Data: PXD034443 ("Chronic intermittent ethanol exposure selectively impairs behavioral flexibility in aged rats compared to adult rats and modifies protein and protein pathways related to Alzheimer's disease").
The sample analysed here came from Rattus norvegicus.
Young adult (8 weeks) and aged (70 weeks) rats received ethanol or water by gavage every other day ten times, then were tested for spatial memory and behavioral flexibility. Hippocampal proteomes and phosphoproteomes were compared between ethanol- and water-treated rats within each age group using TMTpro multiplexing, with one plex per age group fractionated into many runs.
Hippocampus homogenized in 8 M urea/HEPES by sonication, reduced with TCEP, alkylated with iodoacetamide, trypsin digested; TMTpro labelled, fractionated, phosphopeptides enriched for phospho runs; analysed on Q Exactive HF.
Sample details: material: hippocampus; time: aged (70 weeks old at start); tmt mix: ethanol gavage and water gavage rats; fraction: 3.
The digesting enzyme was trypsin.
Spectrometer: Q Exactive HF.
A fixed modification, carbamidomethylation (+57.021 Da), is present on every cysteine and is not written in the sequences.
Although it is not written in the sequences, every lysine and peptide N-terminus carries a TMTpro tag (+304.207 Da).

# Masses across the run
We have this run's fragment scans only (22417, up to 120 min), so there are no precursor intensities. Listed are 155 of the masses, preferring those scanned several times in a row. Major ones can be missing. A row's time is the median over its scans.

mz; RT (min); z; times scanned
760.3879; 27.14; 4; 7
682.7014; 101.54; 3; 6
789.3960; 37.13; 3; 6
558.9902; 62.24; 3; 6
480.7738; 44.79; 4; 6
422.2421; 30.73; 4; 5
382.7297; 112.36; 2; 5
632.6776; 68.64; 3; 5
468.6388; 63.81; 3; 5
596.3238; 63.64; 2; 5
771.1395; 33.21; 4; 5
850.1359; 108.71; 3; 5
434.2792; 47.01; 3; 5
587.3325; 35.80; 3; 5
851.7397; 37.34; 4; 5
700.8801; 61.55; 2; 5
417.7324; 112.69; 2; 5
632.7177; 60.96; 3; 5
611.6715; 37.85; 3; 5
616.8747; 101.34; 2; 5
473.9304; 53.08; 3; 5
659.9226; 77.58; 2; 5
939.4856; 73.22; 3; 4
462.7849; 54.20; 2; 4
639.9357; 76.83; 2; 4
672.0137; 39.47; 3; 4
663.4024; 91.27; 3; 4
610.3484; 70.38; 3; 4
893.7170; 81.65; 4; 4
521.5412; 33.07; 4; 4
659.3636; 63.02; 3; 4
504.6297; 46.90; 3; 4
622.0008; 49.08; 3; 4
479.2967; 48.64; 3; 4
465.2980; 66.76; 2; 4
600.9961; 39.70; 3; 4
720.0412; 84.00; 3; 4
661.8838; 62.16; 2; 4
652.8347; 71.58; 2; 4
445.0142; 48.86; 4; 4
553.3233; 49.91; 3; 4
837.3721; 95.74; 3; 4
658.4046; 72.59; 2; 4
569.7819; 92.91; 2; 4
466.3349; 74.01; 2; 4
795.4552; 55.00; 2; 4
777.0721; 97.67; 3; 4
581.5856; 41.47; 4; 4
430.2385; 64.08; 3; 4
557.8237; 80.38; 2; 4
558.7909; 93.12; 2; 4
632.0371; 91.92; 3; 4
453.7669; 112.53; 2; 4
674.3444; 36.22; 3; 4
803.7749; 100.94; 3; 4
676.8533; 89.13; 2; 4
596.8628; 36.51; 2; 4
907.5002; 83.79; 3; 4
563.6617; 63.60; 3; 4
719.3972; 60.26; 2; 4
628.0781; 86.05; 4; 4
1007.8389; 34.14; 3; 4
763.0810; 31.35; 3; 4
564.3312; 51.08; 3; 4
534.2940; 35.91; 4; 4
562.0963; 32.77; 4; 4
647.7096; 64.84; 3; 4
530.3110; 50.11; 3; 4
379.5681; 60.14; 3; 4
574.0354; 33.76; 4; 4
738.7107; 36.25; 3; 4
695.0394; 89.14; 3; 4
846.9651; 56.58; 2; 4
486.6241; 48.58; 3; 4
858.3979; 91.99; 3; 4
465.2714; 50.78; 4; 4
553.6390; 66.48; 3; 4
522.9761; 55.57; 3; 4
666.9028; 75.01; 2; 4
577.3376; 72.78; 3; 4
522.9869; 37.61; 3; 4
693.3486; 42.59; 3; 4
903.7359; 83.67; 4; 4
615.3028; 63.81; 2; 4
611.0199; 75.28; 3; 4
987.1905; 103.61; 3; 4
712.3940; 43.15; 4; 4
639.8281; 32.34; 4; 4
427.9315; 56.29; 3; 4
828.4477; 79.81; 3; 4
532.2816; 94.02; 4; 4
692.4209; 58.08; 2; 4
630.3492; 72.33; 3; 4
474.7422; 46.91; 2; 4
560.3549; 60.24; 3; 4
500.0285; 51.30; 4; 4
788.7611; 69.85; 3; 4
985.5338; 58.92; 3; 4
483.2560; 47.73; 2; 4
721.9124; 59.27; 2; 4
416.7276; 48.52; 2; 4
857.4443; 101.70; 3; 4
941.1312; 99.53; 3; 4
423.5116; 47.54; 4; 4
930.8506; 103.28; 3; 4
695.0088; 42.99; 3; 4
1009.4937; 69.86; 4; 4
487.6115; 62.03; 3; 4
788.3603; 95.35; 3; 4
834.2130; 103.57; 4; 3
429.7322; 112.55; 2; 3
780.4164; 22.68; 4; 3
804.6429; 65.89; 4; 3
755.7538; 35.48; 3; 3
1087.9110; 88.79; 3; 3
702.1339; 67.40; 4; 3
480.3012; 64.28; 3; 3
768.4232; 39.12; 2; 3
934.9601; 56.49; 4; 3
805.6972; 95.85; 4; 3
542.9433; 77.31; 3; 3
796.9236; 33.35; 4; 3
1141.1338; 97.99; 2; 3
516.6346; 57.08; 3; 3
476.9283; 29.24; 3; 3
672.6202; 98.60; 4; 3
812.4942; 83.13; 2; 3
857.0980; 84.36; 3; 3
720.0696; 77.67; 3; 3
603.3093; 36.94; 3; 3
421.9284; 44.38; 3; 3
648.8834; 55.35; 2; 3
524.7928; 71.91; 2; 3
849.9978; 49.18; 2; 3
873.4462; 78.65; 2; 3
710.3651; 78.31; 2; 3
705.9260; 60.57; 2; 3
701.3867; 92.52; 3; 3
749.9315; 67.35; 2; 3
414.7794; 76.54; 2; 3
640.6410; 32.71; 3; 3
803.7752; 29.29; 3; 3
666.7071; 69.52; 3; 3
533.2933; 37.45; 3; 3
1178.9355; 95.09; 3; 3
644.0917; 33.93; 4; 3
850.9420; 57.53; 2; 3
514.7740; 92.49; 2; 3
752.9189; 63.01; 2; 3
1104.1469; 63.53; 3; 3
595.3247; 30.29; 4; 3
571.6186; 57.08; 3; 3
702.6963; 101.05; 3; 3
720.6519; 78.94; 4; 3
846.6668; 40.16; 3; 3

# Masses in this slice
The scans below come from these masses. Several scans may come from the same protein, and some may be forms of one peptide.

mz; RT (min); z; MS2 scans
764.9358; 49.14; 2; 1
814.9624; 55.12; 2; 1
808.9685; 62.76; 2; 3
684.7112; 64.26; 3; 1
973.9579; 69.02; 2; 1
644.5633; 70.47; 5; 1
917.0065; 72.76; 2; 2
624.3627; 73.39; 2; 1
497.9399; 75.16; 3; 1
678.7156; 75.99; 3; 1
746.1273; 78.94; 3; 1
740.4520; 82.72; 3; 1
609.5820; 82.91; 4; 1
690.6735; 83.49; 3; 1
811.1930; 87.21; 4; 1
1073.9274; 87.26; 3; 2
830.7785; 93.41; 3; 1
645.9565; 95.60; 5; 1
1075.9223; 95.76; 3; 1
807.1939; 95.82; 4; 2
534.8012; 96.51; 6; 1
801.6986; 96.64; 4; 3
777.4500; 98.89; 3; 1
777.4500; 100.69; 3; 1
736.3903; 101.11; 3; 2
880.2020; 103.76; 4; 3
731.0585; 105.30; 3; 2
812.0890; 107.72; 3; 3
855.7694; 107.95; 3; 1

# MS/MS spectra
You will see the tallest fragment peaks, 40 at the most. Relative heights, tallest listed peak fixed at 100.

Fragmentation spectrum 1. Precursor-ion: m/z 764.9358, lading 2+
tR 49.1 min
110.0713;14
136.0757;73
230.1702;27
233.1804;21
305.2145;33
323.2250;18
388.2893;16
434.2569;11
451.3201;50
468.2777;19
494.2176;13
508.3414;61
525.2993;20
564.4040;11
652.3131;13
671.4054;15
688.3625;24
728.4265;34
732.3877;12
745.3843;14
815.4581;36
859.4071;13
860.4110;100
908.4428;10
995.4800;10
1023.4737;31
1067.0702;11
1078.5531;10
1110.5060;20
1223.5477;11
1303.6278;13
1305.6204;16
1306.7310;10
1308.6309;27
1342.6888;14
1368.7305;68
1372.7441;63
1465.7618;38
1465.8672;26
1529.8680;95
Identified fragments: 451.3201 = y1 | 564.4040 = y2 | 434.2569 = b1 | 908.4428 = b5 | 1078.5531 = b7 | 305.2145 = cleaved tag
Sequence: ECSINGLK (75%) or YDPGGNGLK (15%)
More than one peptide fits the precursor and some of the fragments.
Protein: Phospholipid-transporting ATPase (Atp11b, A0A8I6ATU1), if the peptide is right

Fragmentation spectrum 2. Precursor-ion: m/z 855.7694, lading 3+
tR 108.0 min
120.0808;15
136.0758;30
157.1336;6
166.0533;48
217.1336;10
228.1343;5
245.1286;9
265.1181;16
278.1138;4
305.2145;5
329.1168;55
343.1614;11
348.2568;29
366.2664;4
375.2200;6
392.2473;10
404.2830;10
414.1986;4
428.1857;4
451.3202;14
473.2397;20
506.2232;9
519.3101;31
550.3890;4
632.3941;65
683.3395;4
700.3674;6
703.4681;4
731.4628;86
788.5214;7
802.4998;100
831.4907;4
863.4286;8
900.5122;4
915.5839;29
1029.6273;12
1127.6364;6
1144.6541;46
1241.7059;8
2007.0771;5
Identified fragments: 166.0533 = y1 | 329.1168 = y2 | 428.1857 = y3 | 404.2830 = b1 | 519.3101 = b2 | 632.3941 = b3 | 731.4628 = b4 | 802.4998 = b5 | 915.5839 = b6 | 1029.6273 = b7 | 1144.6541 = b8 | 1241.7059 = b9 | 2007.0771 = b15 | 265.1181 = y2-CH4SO | 1127.6364 = b8-NH3 | 703.4681 = a4 | 217.1336 = int(PF-CO) | 228.1343 = int(IN) | 245.1286 = int(PF) | 278.1138 = int(NY) | 343.1614 = int(IND) | 414.1986 = int(AIND) | 473.2397 = int(DPFI) | 506.2232 = int(DLNY) | 700.3674 = int(PFIDLN) | 120.0808 = imm F | 136.0758 = imm Y | 305.2145 = cleaved tag
Sequence: VDIVAINDPFIDLNYMVYM(ox) (99%)
Protein: Glyceraldehyde-3-phosphate dehydrogenase (Gapdh, P04797)

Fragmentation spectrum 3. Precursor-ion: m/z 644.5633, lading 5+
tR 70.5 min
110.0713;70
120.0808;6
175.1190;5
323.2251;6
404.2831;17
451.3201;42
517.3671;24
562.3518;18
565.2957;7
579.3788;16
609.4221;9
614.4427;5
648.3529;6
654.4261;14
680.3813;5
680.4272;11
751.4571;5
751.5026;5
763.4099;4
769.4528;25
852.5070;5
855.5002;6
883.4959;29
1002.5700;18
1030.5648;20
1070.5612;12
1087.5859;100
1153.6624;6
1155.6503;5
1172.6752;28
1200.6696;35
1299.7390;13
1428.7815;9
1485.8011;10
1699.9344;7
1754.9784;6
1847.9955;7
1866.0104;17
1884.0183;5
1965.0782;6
Identified fragments: 451.3201 = y1 | 579.3788 = y2 | 680.4272 = y3 | 751.4571 = y4 | 852.5070 = y5 | 404.2831 = b1 | 517.3671 = b2 | 654.4261 = b3 | 562.3518 = y2-NH3 | 110.0713 = imm H | 120.0808 = imm F
Sequence: VIHENFGIVEGLMTTVHAITATQK picked at isotope +1 (85%) or anything else (15%)
Protein: a variant or close relative of Glyceraldehyde-3-phosphate dehydrogenase (Gapdh, P04797)

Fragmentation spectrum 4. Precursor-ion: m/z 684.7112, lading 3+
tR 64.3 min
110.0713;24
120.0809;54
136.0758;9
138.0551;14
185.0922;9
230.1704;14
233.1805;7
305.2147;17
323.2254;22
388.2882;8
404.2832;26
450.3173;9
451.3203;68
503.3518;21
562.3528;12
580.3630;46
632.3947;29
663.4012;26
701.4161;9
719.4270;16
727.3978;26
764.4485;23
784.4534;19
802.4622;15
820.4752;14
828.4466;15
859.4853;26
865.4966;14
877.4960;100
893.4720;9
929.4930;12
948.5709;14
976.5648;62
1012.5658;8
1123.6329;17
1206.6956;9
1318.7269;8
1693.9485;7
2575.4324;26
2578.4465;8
Identified fragments: 451.3203 = y1 | 580.3630 = y2 | 727.3978 = y3 | 828.4466 = y4 | 929.4930 = y5 | 404.2832 = b1 | 503.3518 = b2 | 632.3947 = b3 | 719.4270 = b4 | 820.4752 = b5 | 877.4960 = b6 | 976.5648 = b7 | 1123.6329 = b8 | 562.3528 = y2-H2O | 663.4012 = y3-CH4SO | 764.4485 = y4-CH4SO | 865.4966 = y5-CH4SO | 1012.5658 = y6-CH4SO | 701.4161 = b4-H2O | 802.4622 = b5-H2O | 859.4853 = b6-H2O | 948.5709 = a7 | 120.0809 = imm F | 305.2147 = cleaved tag
Sequence: VVESTGVFTTM(ox)EK (99%)
Protein: Glyceraldehyde-3-phosphate dehydrogenase (Gapdh, P04797)

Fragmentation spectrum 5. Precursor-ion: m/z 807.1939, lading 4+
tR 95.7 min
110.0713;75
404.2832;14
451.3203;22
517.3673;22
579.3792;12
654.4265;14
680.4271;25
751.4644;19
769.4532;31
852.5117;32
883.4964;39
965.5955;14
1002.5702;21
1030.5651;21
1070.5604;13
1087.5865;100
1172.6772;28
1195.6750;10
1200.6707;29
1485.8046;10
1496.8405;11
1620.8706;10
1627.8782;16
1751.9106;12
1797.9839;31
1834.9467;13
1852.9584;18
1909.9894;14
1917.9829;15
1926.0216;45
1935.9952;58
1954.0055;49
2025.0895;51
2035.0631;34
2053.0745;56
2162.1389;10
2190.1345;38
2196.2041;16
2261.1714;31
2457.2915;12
Identified fragments: no ion series assigned
Sequence: unknown

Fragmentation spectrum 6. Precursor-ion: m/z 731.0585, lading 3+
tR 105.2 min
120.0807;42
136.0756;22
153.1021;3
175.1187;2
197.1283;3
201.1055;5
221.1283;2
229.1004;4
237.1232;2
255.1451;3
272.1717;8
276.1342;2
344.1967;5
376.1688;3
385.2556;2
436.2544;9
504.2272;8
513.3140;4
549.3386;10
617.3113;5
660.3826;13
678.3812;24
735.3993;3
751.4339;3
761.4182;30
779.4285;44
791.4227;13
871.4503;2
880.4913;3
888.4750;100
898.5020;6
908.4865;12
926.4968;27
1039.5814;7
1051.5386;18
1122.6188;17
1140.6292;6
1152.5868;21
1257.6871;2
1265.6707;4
Identified fragments: 175.1187 = y1 | 272.1717 = y2 | 385.2556 = y3 | 513.3140 = y4 | 660.3826 = y5 | 791.4227 = y6 | 888.4750 = y7 | 1051.5386 = y8 | 1152.5868 = y9 | 1265.6707 = y10 | 436.2544 = b1 | 549.3386 = b2 | 678.3812 = b3 | 779.4285 = b4 | 926.4968 = b5 | 1039.5814 = b6 | 1140.6292 = b7 | 255.1451 = y2-NH3 | 871.4503 = y7-NH3 | 761.4182 = b4-H2O | 908.4865 = b5-H2O | 1122.6188 = b7-H2O | 751.4339 = a4 | 898.5020 = a5 | 201.1055 = int(PM-CO) | 229.1004 = int(PM) | 276.1342 = int(FQ) | 376.1688 = int(PMF) | 504.2272 = int(PMFQ) | 617.3113 = int(PMFQI) | 120.0807 = imm F | 136.0756 = imm Y
Sequence: MLETFLTYPMFQIPR (99%)
Protein: Ras-specific guanine nucleotide-releasing factor 2 (Rasgrf2, Q99JE4)

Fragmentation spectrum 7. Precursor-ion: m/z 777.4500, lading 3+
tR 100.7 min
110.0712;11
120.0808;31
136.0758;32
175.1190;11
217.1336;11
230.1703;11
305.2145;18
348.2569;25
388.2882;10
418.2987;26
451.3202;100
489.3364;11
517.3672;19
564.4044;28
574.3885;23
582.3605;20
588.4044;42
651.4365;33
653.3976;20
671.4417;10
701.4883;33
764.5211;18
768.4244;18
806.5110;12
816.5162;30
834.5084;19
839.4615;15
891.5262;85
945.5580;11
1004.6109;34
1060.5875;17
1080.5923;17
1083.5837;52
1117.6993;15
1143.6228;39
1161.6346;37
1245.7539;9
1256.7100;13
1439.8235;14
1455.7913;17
Identified fragments: 451.3202 = y1 | 564.4044 = y2 | 651.4365 = y3 | 764.5211 = y4 | 489.3364 = b2 | 588.4044 = b3 | 701.4883 = b4 | 816.5162 = b5 | 945.5580 = b6 | 1060.5875 = b7 | 1161.6346 = b8 | 1143.6228 = b8-H2O | 1256.7100 = b9-H2O | 348.2569 = a1 | 136.0758 = imm Y | 305.2145 = cleaved tag
Sequence: ALVIDEDTLYELSLK (98%)
Protein: Ras-specific guanine nucleotide-releasing factor 2 (Rasgrf2, Q99JE4)

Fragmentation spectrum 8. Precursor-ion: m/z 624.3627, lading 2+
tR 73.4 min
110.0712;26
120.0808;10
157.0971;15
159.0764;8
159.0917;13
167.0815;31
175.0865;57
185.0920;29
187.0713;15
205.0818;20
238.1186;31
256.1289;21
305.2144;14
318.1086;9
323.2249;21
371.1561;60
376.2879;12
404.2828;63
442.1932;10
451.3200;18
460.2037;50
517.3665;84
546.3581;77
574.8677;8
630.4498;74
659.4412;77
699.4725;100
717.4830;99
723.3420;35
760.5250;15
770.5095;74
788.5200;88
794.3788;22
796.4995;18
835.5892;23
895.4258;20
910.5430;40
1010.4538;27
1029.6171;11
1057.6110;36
Identified fragments: 205.0818 = y2 | 460.2037 = y5 | 404.2828 = b1 | 517.3665 = b2 | 630.4498 = b3 | 717.4830 = b4 | 788.5200 = b5 | 187.0713 = y2-H2O | 442.1932 = y5-H2O | 699.4725 = b4-H2O | 770.5095 = b5-H2O | 376.2879 = a1 | 760.5250 = a5 | 157.0971 = int(PS-CO) | 159.0764 = int(SA) | 167.0815 = int(PS-H2O) | 185.0920 = int(PS) | 238.1186 = int(SAP-H2O) | 256.1289 = int(SAP) | 371.1561 = int(PSAD) | 305.2144 = cleaved tag
Sequence: VIISAPSADA (99%)
Protein: Glyceraldehyde-3-phosphate dehydrogenase (Gapdh, P04797)

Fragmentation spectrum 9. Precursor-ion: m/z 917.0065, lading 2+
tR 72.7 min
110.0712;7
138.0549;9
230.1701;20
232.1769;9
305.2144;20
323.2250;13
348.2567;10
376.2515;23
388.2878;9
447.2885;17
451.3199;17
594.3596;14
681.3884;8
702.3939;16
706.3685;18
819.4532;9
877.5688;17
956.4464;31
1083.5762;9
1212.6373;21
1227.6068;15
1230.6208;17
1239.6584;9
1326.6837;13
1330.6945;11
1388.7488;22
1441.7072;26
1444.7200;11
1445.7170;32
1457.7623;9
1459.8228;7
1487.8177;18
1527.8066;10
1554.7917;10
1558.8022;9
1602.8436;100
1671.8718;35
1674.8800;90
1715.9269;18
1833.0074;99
Identified fragments: 877.5688 = y5 | 1239.6584 = y8 | 1457.7623 = y10 | 376.2515 = b1 | 447.2885 = b2 | 594.3596 = b3 | 681.3884 = b4 | 956.4464 = b6 | 1388.7488 = b7 | 1487.8177 = b8 | 1602.8436 = b9 | 1715.9269 = b10 | 348.2567 = a1 | 1459.8228 = a8 | 1833.0074 = precursor | 305.2144 = cleaved tag
Sequence: AAFSCDKVDIV (99%)
Protein: Glyceraldehyde-3-phosphate dehydrogenase (Gapdh, P04797)

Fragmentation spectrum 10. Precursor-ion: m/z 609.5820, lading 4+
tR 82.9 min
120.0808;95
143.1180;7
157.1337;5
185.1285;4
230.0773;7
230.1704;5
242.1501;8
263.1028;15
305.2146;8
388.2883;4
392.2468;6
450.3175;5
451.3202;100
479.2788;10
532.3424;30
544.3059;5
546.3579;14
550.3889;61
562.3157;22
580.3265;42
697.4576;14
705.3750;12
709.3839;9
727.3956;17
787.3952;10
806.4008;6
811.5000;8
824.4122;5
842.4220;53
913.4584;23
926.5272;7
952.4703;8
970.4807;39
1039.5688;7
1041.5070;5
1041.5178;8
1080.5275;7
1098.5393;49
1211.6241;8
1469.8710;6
Identified fragments: 451.3202 = y1 | 550.3889 = y2 | 697.4576 = y3 | 811.5000 = y4 | 926.5272 = y5 | 392.2468 = b1 | 479.2788 = b2 | 580.3265 = b3 | 727.3956 = b4 | 842.4220 = b5 | 913.4584 = b6 | 970.4807 = b7 | 1041.5178 = b8 | 1098.5393 = b9 | 1211.6241 = b10 | 562.3157 = b3-H2O | 709.3839 = b4-H2O | 824.4122 = b5-H2O | 952.4703 = b7-H2O | 1080.5275 = b9-H2O | 157.1337 = int(IA-CO) | 185.1285 = int(IA) | 230.0773 = int(ND) | 242.1501 = int(AGI) | 263.1028 = int(FD) | 120.0808 = imm F | 305.2146 = cleaved tag
Sequence: SSTFDAGAGIALNDNFVK (99%)
Protein: Glyceraldehyde-3-phosphate dehydrogenase (Gapdh, P04797)

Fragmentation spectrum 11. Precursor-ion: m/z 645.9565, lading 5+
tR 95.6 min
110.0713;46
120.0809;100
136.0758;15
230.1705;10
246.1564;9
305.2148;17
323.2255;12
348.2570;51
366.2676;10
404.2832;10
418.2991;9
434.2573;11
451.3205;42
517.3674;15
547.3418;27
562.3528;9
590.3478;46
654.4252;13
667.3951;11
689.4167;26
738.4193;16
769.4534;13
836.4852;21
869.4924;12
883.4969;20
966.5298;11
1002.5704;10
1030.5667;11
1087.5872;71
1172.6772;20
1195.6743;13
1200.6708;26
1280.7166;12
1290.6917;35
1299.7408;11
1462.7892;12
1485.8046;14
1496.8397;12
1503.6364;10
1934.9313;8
Identified fragments: no ion series assigned
Sequence: no reliable match

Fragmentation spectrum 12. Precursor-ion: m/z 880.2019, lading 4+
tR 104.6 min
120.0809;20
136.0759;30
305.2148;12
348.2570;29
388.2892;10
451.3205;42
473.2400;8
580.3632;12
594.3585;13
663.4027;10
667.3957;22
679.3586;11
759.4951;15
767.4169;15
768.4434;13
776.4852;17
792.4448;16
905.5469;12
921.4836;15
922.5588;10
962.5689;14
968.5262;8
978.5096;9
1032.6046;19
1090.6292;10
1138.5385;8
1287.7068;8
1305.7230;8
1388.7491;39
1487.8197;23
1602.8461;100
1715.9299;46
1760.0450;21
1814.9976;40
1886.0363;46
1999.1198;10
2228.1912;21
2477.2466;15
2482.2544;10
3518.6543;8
Relative to scan 9, the neutral mass is about 1684.78 Da heavier. Shared peaks include that scan's b3, b7, b8, b9 and b10.
Identified fragments: 594.3585 = b3 | 1388.7491 = b7 | 1487.8197 = b8 | 1602.8461 = b9 | 1715.9299 = b10 | 1814.9976 = b11 | 1886.0363 = b12 | 1999.1198 = b13 | 2228.1912 = b15 | 348.2570 = a1 | 473.2400 = int(DPFI) | 120.0809 = imm F | 136.0759 = imm Y | 305.2148 = cleaved tag
Sequence: AAFSCDKVDIVAINDPFIDLNYM(ox)VY (85%) or anything else (15%)
Protein: Glyceraldehyde-3-phosphate dehydrogenase (Gapdh, P04797)

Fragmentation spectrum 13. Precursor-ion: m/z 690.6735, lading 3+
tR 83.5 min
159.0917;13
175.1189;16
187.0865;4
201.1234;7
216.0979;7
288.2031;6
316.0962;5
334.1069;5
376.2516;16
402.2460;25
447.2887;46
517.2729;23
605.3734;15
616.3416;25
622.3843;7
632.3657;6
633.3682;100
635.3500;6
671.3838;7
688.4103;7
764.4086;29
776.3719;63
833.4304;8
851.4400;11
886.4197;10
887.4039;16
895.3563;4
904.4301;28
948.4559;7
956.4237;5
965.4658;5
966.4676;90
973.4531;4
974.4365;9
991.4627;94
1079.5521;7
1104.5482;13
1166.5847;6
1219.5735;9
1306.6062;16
Identified fragments: 175.1189 = y1 | 288.2031 = y2 | 402.2460 = y3 | 517.2729 = y4 | 616.3416 = y5 | 776.3719 = y6 | 904.4301 = y7 | 991.4627 = y8 | 1104.5482 = y9 | 1219.5735 = y10 | 1306.6062 = y11 | 376.2516 = b1 | 447.2887 = b2 | 633.3682 = b3 | 764.4086 = b4 | 851.4400 = b5 | 966.4676 = b6 | 1079.5521 = b7 | 1166.5847 = b8 | 886.4197 = y7-H2O | 887.4039 = y7-NH3 | 973.4531 = y8-H2O | 974.4365 = y8-NH3 | 833.4304 = b5-H2O | 948.4559 = b6-H2O | 605.3734 = a3 | 201.1234 = int(IS) | 216.0979 = int(SQ) | 316.0962 = int(MSD-H2O) | 334.1069 = int(MSD) | 159.0917 = imm W
Sequence: AAWMSDISQCVDNIR (99%)
Protein: Ras-specific guanine nucleotide-releasing factor 2 (Rasgrf2, Q99JE4)

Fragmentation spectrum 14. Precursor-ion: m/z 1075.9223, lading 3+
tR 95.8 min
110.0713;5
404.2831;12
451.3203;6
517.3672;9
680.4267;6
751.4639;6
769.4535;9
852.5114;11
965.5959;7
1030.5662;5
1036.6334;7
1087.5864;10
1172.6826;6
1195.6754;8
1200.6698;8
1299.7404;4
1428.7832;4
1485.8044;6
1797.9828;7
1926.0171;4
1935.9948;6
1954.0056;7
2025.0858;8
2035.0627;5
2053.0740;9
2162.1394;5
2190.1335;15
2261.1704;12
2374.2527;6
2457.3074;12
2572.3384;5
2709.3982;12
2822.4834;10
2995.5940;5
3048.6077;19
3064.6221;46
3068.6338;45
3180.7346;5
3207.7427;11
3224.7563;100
Identified fragments: no ion series assigned
Sequence: none found

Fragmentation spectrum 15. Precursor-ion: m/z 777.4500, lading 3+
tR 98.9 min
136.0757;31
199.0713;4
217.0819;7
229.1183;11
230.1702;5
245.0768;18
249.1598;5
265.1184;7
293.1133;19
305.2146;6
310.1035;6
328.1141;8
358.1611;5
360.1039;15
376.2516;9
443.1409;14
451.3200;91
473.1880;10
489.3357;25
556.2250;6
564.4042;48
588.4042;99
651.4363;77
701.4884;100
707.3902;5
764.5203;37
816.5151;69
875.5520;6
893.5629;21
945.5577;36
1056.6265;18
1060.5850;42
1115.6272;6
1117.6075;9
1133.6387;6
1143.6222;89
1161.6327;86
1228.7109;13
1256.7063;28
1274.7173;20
The same precursor as scan 7, but 2 min earlier. Recurring here: that scan's b5, b6, b7, b8, y1, y2, y3 and y4.
Identified fragments: 451.3200 = y1 | 564.4042 = y2 | 651.4363 = y3 | 764.5203 = y4 | 893.5629 = y5 | 1056.6265 = y6 | 376.2516 = b1 | 489.3357 = b2 | 588.4042 = b3 | 701.4884 = b4 | 816.5151 = b5 | 945.5577 = b6 | 1060.5850 = b7 | 1161.6327 = b8 | 1274.7173 = b9 | 875.5520 = y5-H2O | 1143.6222 = b8-H2O | 1256.7063 = b9-H2O | 1133.6387 = a8 | 199.0713 = int(DT-H2O) | 217.0819 = int(DT) | 229.1183 = int(ID) | 245.0768 = int(DE) | 265.1184 = int(YE-CO) | 293.1133 = int(YE) | 358.1611 = int(IDE) | 360.1039 = int(DED) | 473.1880 = int(IDED) | 136.0757 = imm Y | 305.2146 = cleaved tag
Sequence: ALVIDEDTLYELSLK (99%)
Protein: Ras-specific guanine nucleotide-releasing factor 2 (Rasgrf2, Q99JE4)

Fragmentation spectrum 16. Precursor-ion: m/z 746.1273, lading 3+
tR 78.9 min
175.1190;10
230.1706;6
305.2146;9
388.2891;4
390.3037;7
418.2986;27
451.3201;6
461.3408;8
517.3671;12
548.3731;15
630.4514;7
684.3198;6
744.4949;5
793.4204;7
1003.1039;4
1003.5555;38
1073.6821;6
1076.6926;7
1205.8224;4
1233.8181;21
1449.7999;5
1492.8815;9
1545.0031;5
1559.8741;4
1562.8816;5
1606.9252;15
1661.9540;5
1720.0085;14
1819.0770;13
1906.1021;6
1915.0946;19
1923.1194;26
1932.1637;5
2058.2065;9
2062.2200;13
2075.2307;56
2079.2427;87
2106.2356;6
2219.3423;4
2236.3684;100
Identified fragments: 175.1190 = y1 | 793.4204 = y6 | 1003.5555 = y8 | 1492.8815 = y10 | 1606.9252 = y11 | 1720.0085 = y12 | 1819.0770 = y13 | 418.2986 = b1 | 517.3671 = b2 | 630.4514 = b3 | 744.4949 = b4 | 1233.8181 = b6 | 1545.0031 = b9 | 390.3037 = a1 | 1205.8224 = a6 | 2236.3684 = precursor | 305.2146 = cleaved tag
Sequence: LVINGKPITIFQER (99%)
Protein: Glyceraldehyde-3-phosphate dehydrogenase (Gapdh, P04797)

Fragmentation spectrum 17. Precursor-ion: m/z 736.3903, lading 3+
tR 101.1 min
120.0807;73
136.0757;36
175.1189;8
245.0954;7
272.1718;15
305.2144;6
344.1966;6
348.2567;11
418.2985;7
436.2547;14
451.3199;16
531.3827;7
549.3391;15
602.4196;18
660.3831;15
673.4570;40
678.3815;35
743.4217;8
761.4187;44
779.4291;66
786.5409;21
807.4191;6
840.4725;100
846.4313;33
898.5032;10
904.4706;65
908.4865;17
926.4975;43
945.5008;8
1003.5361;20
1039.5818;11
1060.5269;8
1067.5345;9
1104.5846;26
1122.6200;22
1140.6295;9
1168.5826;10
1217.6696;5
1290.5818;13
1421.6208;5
Compared with scan 6, this peptide measures about 16.00 Da heavier. Shared peaks include scan 6's b3, b4, b5, b6, b7, y1, y2 and y5. Shifted by that mass: that scan's y6 to 807.4191, y7 to 904.4706, y8 to 1067.5345, y9 to 1168.5826.
Identified fragments: 175.1189 = y1 | 272.1718 = y2 | 660.3831 = y5 | 807.4191 = y6 | 904.4706 = y7 | 1067.5345 = y8 | 1168.5826 = y9 | 436.2547 = b1 | 549.3391 = b2 | 678.3815 = b3 | 779.4291 = b4 | 926.4975 = b5 | 1039.5818 = b6 | 1140.6295 = b7 | 743.4217 = y6-CH4SO | 840.4725 = y7-CH4SO | 1003.5361 = y8-CH4SO | 1104.5846 = y9-CH4SO | 1217.6696 = y10-CH4SO | 761.4187 = b4-H2O | 908.4865 = b5-H2O | 1122.6200 = b7-H2O | 898.5032 = a5 | 245.0954 = int(PM(ox)) | 120.0807 = imm F | 136.0757 = imm Y | 305.2144 = cleaved tag
Sequence: MLETFLTYPM(ox)FQIPR (75%) or anything else (25%)
Protein: Ras-specific guanine nucleotide-releasing factor 2 (Rasgrf2, Q99JE4), if the peptide is right

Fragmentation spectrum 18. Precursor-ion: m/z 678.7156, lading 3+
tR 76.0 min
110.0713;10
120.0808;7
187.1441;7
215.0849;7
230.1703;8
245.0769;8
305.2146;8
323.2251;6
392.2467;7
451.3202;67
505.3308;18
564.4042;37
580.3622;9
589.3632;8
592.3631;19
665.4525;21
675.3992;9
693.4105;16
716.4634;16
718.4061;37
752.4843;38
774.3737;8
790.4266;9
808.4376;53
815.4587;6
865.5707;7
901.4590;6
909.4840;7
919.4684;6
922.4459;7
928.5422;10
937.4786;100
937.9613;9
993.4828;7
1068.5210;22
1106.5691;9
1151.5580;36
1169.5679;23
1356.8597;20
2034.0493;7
Identified fragments: 451.3202 = y1 | 564.4042 = y2 | 665.4525 = y3 | 752.4843 = y4 | 865.5707 = y5 | 392.2467 = b1 | 505.3308 = b2 | 592.3631 = b3 | 693.4105 = b4 | 808.4376 = b5 | 937.4786 = b6 | 1068.5210 = b7 | 1169.5679 = b8 | 675.3992 = b4-H2O | 790.4266 = b5-H2O | 919.4684 = b6-H2O | 1151.5580 = b8-H2O | 909.4840 = a6 | 245.0769 = int(DE) | 305.2146 = cleaved tag
Sequence: SISTDEMTLSTLK (99%)
Protein: Dihydropyrimidine dehydrogenase [NADP(+)] (Dpyd, O89000)
Looks chimeric with: VANEPILAFTQGSPER, 3+, precursor 678.37. Ions: 589.3632 = b3 | 718.4061 = b4 | 774.3737 = y7 | 815.4587 = b5 | 928.5422 = b6

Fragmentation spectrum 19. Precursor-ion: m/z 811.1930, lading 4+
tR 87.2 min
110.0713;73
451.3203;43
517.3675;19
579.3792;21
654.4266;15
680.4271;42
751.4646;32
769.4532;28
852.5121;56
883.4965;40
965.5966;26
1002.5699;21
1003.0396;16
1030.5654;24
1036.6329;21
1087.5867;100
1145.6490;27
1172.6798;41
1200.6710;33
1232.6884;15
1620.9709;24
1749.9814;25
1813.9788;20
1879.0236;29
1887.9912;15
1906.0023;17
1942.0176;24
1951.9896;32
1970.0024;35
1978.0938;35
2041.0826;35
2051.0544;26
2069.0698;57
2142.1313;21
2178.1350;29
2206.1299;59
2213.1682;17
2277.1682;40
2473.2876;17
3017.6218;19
Identified fragments: 451.3203 = y1 | 579.3792 = y2 | 680.4271 = y3 | 751.4646 = y4 | 852.5121 = y5 | 965.5966 = y6 | 1036.6329 = y7 | 2473.2876 = y20 | 517.3675 = b2 | 654.4266 = b3 | 769.4532 = b4 | 883.4965 = b5 | 1030.5654 = b6 | 1087.5867 = b7 | 1200.6710 = b8 | 1970.0024 = b15 | 2069.0698 = b16 | 2206.1299 = b17 | 2277.1682 = b18 | 1879.0236 = y15-CH4SO | 1978.0938 = y16-CH4SO | 1906.0023 = b15-CH4SO | 1951.9896 = b15-H2O | 2051.0544 = b16-H2O | 2142.1313 = b17-CH4SO | 2213.1682 = b18-CH4SO | 1002.5699 = a6 | 1172.6798 = a8 | 1942.0176 = a15 | 2041.0826 = a16 | 2178.1350 = a17 | 110.0713 = imm H
Sequence: VIHDNFGIVEGLM(ox)TTVHAITATQK, carrying a sodium ion in place of a proton (+21.982 Da) at an undetermined site (90%)
Protein: Glyceraldehyde-3-phosphate dehydrogenase (Gapdh, P04797)

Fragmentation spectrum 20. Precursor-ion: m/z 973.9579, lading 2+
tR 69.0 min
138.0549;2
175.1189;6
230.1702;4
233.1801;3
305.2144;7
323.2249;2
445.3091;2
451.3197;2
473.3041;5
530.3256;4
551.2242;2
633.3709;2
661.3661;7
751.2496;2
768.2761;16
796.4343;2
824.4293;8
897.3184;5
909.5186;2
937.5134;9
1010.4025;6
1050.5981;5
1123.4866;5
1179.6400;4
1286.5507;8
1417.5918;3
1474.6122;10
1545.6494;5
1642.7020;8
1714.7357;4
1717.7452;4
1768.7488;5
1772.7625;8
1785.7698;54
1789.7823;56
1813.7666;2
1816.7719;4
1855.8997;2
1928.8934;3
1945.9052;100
Identified fragments: 175.1189 = y1 | 551.2242 = y4 | 768.2761 = y6 | 897.3184 = y7 | 1010.4025 = y8 | 1123.4866 = y9 | 1286.5507 = y10 | 1417.5918 = y11 | 1474.6122 = y12 | 1545.6494 = y13 | 473.3041 = b2 | 530.3256 = b3 | 661.3661 = b4 | 824.4293 = b5 | 937.5134 = b6 | 1050.5981 = b7 | 1179.6400 = b8 | 751.2496 = y6-NH3 | 445.3091 = a2 | 633.3709 = a4 | 796.4343 = a5 | 909.5186 = a6 | 305.2144 = cleaved tag
Sequence: PAGMYLLEGCSCER (99%)
Protein: Ras-specific guanine nucleotide-releasing factor 2 (Rasgrf2, Q99JE4)

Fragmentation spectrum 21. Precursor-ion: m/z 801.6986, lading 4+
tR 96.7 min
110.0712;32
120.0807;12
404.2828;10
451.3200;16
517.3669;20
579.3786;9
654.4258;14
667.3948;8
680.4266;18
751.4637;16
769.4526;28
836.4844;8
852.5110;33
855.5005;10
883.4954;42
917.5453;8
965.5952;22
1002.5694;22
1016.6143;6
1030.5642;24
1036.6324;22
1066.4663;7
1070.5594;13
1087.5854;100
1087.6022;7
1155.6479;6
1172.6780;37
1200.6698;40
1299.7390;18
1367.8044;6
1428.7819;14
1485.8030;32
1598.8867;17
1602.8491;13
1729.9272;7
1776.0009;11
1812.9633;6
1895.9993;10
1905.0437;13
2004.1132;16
Relative to scan 19, the neutral mass is about 37.98 Da lighter. Recurring here: scan 19's b8, y1, y2, y3, y4, y5, y6 and y7.
Identified fragments: 451.3200 = y1 | 579.3786 = y2 | 680.4266 = y3 | 751.4637 = y4 | 852.5110 = y5 | 965.5952 = y6 | 1036.6324 = y7 | 1776.0009 = y14 | 1905.0437 = y15 | 2004.1132 = y16 | 404.2828 = b1 | 517.3669 = b2 | 654.4258 = b3 | 769.4526 = b4 | 883.4954 = b5 | 1030.5642 = b6 | 1087.5854 = b7 | 1200.6698 = b8 | 1299.7390 = b9 | 1428.7819 = b10 | 1485.8030 = b11 | 1598.8867 = b12 | 1729.9272 = b13 | 1070.5594 = b7-NH3 | 1812.9633 = b14-H2O | 855.5005 = a5 | 1002.5694 = a6 | 1172.6780 = a8 | 110.0712 = imm H | 120.0807 = imm F
Sequence: VIHDNFGIVEGLMTTVHAITATQK (99%)
Protein: Glyceraldehyde-3-phosphate dehydrogenase (Gapdh, P04797)

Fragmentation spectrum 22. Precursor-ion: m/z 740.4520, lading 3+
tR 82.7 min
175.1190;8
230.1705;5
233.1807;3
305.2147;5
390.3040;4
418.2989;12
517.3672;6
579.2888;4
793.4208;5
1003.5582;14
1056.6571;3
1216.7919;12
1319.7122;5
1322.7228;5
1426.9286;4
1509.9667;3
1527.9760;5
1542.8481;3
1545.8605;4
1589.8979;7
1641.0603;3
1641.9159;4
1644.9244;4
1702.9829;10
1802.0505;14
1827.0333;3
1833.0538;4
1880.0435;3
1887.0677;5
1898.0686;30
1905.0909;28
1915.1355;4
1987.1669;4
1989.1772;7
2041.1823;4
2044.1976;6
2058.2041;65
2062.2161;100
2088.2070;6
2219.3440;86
Compared with scan 16, the neutral mass is about 17.03 Da lighter. Recurring here: scan 16's b1, b2, y1, y6 and y8. Moved by the same mass: scan 16's b6 to 1216.7919, b9 to 1527.9760, y11 to 1589.8979, y12 to 1702.9829, y13 to 1802.0505.
Identified fragments: 175.1190 = y1 | 579.2888 = y4 | 793.4208 = y6 | 1003.5582 = y8 | 1589.8979 = y11 | 1702.9829 = y12 | 1802.0505 = y13 | 418.2989 = b1 | 517.3672 = b2 | 1216.7919 = b6 | 1426.9286 = b8 | 1527.9760 = b9 | 1641.0603 = b10 | 1509.9667 = b9-H2O | 390.3040 = a1 | 2219.3440 = precursor | 305.2147 = cleaved tag
Sequence: LVIN(-nh3)GKPITIFQER (70%) or anything else (30%)
Protein: Glyceraldehyde-3-phosphate dehydrogenase (Gapdh, P04797), if the peptide is right

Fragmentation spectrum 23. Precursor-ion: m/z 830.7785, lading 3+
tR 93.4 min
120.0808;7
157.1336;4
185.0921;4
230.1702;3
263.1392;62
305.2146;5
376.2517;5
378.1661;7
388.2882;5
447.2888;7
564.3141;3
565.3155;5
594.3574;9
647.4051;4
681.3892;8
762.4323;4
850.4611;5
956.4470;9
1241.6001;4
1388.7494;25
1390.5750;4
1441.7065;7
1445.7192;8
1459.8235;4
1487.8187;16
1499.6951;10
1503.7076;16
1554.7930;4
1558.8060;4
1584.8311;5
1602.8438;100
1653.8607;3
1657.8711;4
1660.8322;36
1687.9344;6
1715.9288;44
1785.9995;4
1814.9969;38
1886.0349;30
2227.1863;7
Against scan 9, the neutral mass is about 657.32 Da heavier. The peaks in common include that scan's b2, b3, b4, b6, b7, b8, b9 and b10.
Identified fragments: 263.1392 = y2 | 378.1661 = y3 | 376.2517 = b1 | 447.2888 = b2 | 594.3574 = b3 | 681.3892 = b4 | 956.4470 = b6 | 1388.7494 = b7 | 1487.8187 = b8 | 1602.8438 = b9 | 1715.9288 = b10 | 1814.9969 = b11 | 1886.0349 = b12 | 1584.8311 = b9-H2O | 1459.8235 = a8 | 1687.9344 = a10 | 647.4051 = int(DKV) | 762.4323 = int(DKVD) | 120.0808 = imm F | 305.2146 = cleaved tag
Sequence: AAFSCDKVDIVAINDPF (99%)
Protein: Glyceraldehyde-3-phosphate dehydrogenase (Gapdh, P04797)

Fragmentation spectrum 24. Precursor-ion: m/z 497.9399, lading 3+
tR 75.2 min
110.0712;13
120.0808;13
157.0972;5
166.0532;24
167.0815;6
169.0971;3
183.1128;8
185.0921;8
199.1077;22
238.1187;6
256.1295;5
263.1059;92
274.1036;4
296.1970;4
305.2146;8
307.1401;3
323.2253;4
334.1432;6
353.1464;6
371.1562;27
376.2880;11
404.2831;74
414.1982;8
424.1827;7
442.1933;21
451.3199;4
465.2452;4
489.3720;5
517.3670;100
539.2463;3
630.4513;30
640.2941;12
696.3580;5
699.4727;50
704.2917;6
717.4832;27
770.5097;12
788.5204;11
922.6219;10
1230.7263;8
Relative to scan 8, this peptide measures about 244.09 Da heavier. Shared peaks include scan 8's b1, b2, b3, b4 and b5. Shifted by that mass: that scan's y5 to 704.2917 (y7 here).
Identified fragments: 166.0532 = y1 | 263.1059 = y2 | 334.1432 = y3 | 704.2917 = y7 | 404.2831 = b1 | 517.3670 = b2 | 630.4513 = b3 | 717.4832 = b4 | 788.5204 = b5 | 199.1077 = y2-CH4SO | 640.2941 = y7-CH4SO | 699.4727 = b4-H2O | 770.5097 = b5-H2O | 376.2880 = a1 | 489.3720 = a2 | 157.0972 = int(PS-CO) | 167.0815 = int(PS-H2O) | 169.0971 = int(AP) | 185.0921 = int(PS) | 238.1187 = int(SAP-H2O) | 256.1295 = int(SAP) | 274.1036 = int(SAD) | 371.1562 = int(PSAD) | 442.1933 = int(PSADA) | 539.2463 = int(PSADAP) | 305.2146 = cleaved tag
Sequence: VIISAPSADAPM(ox) (98%)
Protein: Glyceraldehyde-3-phosphate dehydrogenase (Gapdh, P04797)

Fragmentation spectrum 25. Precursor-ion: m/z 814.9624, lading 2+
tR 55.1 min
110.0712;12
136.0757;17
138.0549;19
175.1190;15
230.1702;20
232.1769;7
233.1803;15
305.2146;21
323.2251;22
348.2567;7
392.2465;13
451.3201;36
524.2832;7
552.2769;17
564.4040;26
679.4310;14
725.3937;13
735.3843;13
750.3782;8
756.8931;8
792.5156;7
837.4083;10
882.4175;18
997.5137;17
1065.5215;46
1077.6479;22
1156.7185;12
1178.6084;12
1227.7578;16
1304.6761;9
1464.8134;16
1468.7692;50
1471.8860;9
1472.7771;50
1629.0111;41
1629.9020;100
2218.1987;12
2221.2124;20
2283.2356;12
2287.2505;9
Identified fragments: 451.3201 = y1 | 564.4040 = y2 | 679.4310 = y3 | 792.5156 = y4 | 1077.6479 = y7 | 392.2465 = b1 | 552.2769 = b2 | 750.3782 = b4 | 837.4083 = b5 | 1065.5215 = b7 | 1178.6084 = b8 | 524.2832 = a2 | 305.2146 = cleaved tag
Sequence: SCPTSLDIK (99%)
Protein: Dihydropyrimidine dehydrogenase [NADP(+)] (Dpyd, O89000)

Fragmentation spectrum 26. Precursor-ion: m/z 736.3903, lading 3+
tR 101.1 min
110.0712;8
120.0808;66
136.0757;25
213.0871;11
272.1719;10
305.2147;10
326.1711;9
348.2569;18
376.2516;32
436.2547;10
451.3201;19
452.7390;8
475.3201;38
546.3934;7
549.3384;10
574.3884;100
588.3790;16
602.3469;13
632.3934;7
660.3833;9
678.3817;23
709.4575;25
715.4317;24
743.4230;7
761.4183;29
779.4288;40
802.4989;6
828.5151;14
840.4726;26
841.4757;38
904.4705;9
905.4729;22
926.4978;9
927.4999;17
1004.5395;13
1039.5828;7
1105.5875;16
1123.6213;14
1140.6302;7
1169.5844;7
Against scan 6, this peptide measures about 16.00 Da heavier. The peaks in common include that scan's b2, b3, b4, b5, b6, b7, y2 and y5. Shifted by that mass: scan 6's y7 to 904.4705.
Identified fragments: 272.1719 = y2 | 660.3833 = y5 | 904.4705 = y7 | 452.7390 = y7 2+ | 436.2547 = b1 | 549.3384 = b2 | 678.3817 = b3 | 779.4288 = b4 | 926.4978 = b5 | 1039.5828 = b6 | 1140.6302 = b7 | 743.4230 = y6-CH4SO | 840.4726 = y7-CH4SO | 761.4183 = b4-H2O | 120.0808 = imm F | 136.0757 = imm Y | 305.2147 = cleaved tag
Sequence: MLETFLTYPM(ox)FQIPR (99%)
Protein: Ras-specific guanine nucleotide-releasing factor 2 (Rasgrf2, Q99JE4)

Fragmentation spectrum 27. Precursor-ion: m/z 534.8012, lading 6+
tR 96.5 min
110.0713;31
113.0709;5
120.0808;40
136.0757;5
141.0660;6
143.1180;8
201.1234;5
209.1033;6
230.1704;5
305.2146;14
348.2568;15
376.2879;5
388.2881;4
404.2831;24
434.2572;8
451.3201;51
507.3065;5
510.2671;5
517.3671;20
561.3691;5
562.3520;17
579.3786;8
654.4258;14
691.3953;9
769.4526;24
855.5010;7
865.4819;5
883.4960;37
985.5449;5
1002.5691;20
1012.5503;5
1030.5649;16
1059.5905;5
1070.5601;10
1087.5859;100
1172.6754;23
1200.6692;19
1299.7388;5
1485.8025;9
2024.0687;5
The same neutral mass as scan 21, in a different charge state and at about the same time. Recurring here: scan 21's b5, b6, b7, b8, b9, b11, y1 and y2.
Identified fragments: 451.3201 = y1 | 579.3786 = y2 | 1002.5691 = y16 2+ | 404.2831 = b1 | 517.3671 = b2 | 654.4258 = b3 | 769.4526 = b4 | 883.4960 = b5 | 1030.5649 = b6 | 1087.5859 = b7 | 1200.6692 = b8 | 1299.7388 = b9 | 1485.8025 = b11 | 561.3691 = y2-H2O | 562.3520 = y2-NH3 | 1012.5503 = b6-H2O | 1070.5601 = b7-NH3 | 376.2879 = a1 | 855.5010 = a5 | 1059.5905 = a7 | 1172.6754 = a8 | 201.1234 = int(TV) | 209.1033 = int(HA) | 110.0713 = imm H | 120.0808 = imm F | 305.2146 = cleaved tag
Sequence: VIHDNFGIVEGLMTTVHAITATQK (99%)
Protein: Glyceraldehyde-3-phosphate dehydrogenase (Gapdh, P04797)

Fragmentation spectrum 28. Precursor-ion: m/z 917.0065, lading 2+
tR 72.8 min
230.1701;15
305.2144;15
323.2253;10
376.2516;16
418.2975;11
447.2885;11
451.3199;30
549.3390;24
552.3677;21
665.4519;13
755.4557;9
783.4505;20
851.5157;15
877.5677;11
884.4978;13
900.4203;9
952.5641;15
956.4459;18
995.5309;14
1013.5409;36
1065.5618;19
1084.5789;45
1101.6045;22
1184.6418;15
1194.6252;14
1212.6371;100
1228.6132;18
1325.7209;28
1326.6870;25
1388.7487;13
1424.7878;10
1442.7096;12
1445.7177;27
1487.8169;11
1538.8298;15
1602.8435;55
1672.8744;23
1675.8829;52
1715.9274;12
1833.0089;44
The same precursor as scan 9 and at about the same time. Shared peaks include that scan's b1, b2, b6, b7, b8, b9, b10 and y5.
Identified fragments: 877.5677 = y5 | 376.2516 = b1 | 447.2885 = b2 | 956.4459 = b6 | 1388.7487 = b7 | 1487.8169 = b8 | 1602.8435 = b9 | 1715.9274 = b10 | 1833.0089 = precursor | 305.2144 = cleaved tag
Sequence: AAFSCDKVDIV (99%)
Protein: Glyceraldehyde-3-phosphate dehydrogenase (Gapdh, P04797)

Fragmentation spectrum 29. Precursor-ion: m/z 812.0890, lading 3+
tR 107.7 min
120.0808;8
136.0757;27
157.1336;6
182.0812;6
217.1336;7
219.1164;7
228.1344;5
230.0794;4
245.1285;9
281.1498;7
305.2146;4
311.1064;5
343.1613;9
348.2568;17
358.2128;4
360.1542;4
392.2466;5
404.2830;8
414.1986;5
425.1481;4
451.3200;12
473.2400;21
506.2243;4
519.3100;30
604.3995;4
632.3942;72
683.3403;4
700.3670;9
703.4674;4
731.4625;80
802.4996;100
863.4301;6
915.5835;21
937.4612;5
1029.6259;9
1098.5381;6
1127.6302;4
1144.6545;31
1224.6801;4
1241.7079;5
Against scan 2, the neutral mass is about 131.04 Da lighter. Recurring here: scan 2's b2, b3, b4, b5, b6, b7, b8 and b9.
Identified fragments: 182.0812 = y1 | 281.1498 = y2 | 404.2830 = b1 | 519.3100 = b2 | 632.3942 = b3 | 731.4625 = b4 | 802.4996 = b5 | 915.5835 = b6 | 1029.6259 = b7 | 1144.6545 = b8 | 1241.7079 = b9 | 1127.6302 = b8-NH3 | 1224.6801 = b9-NH3 | 604.3995 = a3 | 703.4674 = a4 | 217.1336 = int(PF-CO) | 228.1344 = int(IN) | 230.0794 = int(ND) | 245.1285 = int(PF) | 311.1064 = int(YM(ox)) | 343.1613 = int(IND) | 358.2128 = int(PFI) | 360.1542 = int(DPF) | 414.1986 = int(AIND) | 425.1481 = int(NYM(ox)) | 473.2400 = int(DPFI) | 506.2243 = int(DLNY) | 700.3670 = int(PFIDLN) | 120.0808 = imm F | 136.0757 = imm Y | 305.2146 = cleaved tag
Sequence: VDIVAINDPFIDLNYM(ox)VY (98%)
Protein: Glyceraldehyde-3-phosphate dehydrogenase (Gapdh, P04797)

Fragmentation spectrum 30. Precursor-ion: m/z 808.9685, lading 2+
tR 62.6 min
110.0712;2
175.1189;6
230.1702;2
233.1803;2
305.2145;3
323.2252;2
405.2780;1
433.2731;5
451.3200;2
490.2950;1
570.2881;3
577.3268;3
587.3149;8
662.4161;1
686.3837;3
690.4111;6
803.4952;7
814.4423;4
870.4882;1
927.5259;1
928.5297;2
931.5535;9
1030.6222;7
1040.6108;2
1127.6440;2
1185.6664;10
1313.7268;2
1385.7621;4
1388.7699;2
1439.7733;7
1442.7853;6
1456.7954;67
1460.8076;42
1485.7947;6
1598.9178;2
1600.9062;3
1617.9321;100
Identified fragments: 175.1189 = y1 | 587.3149 = y5 | 686.3837 = y6 | 814.4423 = y7 | 927.5259 = y8 | 1040.6108 = y9 | 1127.6440 = y10 | 433.2731 = b1 | 490.2950 = b2 | 577.3268 = b3 | 690.4111 = b4 | 803.4952 = b5 | 931.5535 = b6 | 1030.6222 = b7 | 570.2881 = y5-NH3 | 405.2780 = a1 | 662.4161 = a4 | 305.2145 = cleaved tag
Sequence: QGSLIQVPSVER (99%)
Protein: Ras-specific guanine nucleotide-releasing factor 2 (Rasgrf2, Q99JE4)

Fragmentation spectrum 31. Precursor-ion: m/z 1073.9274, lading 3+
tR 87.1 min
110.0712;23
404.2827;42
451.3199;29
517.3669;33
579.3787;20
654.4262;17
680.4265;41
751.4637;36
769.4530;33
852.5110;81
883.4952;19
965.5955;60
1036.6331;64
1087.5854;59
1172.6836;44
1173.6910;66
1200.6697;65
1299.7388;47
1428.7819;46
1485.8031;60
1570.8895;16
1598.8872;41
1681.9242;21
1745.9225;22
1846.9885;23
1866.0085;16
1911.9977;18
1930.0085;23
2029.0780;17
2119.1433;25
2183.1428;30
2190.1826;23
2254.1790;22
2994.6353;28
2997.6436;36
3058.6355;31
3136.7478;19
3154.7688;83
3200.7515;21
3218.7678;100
Against scan 21, the neutral mass is about 16.00 Da heavier. The peaks in common include scan 21's b12, y1, y2, y3, y4, y5, y6 and y7. Shifted by that mass: scan 21's b13 to 1745.9225.
Identified fragments: 451.3199 = y1 | 579.3787 = y2 | 680.4265 = y3 | 751.4637 = y4 | 852.5110 = y5 | 965.5955 = y6 | 1036.6331 = y7 | 1173.6910 = y8 | 404.2827 = b1 | 517.3669 = b2 | 654.4262 = b3 | 769.4530 = b4 | 883.4952 = b5 | 1087.5854 = b7 | 1200.6697 = b8 | 1299.7388 = b9 | 1428.7819 = b10 | 1485.8031 = b11 | 1598.8872 = b12 | 1745.9225 = b13 | 1681.9242 = b13-CH4SO | 1930.0085 = b15-H2O | 2029.0780 = b16-H2O | 1570.8895 = a12 | 110.0712 = imm H
Sequence: VIHDNFGIVEGLM(ox)TTVHAITATQK (99%)
Protein: Glyceraldehyde-3-phosphate dehydrogenase (Gapdh, P04797)

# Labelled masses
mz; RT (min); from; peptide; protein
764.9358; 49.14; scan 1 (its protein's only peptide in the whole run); ECSINGLK (uncertain); Atp11b, if the peptide is right (rests on one peptide)
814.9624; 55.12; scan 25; SCPTSLDIK; Dpyd
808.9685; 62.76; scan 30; QGSLIQVPSVER; Rasgrf2
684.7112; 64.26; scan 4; VVESTGVFTTM(ox)EK; Gapdh
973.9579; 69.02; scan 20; PAGMYLLEGCSCER; Rasgrf2
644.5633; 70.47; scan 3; VIHENFGIVEGLMTTVHAITATQK picked at isotope +1; a variant or close relative of Gapdh
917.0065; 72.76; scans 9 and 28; AAFSCDKVDIV; Gapdh
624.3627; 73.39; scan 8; VIISAPSADA; Gapdh
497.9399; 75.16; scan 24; VIISAPSADAPM(ox); Gapdh
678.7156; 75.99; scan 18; SISTDEMTLSTLK; Dpyd
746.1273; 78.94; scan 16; LVINGKPITIFQER; Gapdh
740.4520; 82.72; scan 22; LVIN(-nh3)GKPITIFQER (uncertain); Gapdh, if the peptide is right
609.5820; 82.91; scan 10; SSTFDAGAGIALNDNFVK; Gapdh
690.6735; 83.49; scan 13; AAWMSDISQCVDNIR; Rasgrf2
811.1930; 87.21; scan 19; VIHDNFGIVEGLM(ox)TTVHAITATQK and a sodium ion in place of a proton (+21.982 Da), position not fixed by the fragments; Gapdh
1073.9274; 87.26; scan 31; VIHDNFGIVEGLM(ox)TTVHAITATQK; Gapdh
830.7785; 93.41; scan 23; AAFSCDKVDIVAINDPF; Gapdh
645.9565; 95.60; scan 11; unknown; -
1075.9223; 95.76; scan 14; unknown; -
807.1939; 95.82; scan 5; unknown; -
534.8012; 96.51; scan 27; VIHDNFGIVEGLMTTVHAITATQK; Gapdh
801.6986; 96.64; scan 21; VIHDNFGIVEGLMTTVHAITATQK; Gapdh
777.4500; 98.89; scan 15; ALVIDEDTLYELSLK; Rasgrf2
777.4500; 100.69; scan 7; ALVIDEDTLYELSLK; Rasgrf2
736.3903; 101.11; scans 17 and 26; MLETFLTYPM(ox)FQIPR; Rasgrf2
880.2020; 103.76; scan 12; AAFSCDKVDIVAINDPFIDLNYM(ox)VY; Gapdh
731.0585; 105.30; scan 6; MLETFLTYPMFQIPR; Rasgrf2
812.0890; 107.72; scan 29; VDIVAINDPFIDLNYM(ox)VY; Gapdh
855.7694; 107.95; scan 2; VDIVAINDPFIDLNYMVYM(ox); Gapdh

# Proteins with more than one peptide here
- Scans 2, 3, 4, 8, 9, 10, 12, 16, 19, 21, 23, 24, 27, 28, 29 and 31: 12 peptides of Glyceraldehyde-3-phosphate dehydrogenase (Gapdh, P04797) or of its close relatives. Scan 22 may belong here too.
- Scans 6, 7, 13, 15, 20, 26 and 30: 5 peptides of Ras-specific guanine nucleotide-releasing factor 2 (Rasgrf2, Q99JE4). These scans cover residues 62-75, 376-390, 463-474, 577-591 and 1169-1183 of its 1190 residues. Scan 17 may belong here too.
- Scans 18 and 25: 2 peptides of Dihydropyrimidine dehydrogenase [NADP(+)] (Dpyd, O89000). These scans cover residues 90-98 and 260-272 of its 1025 residues.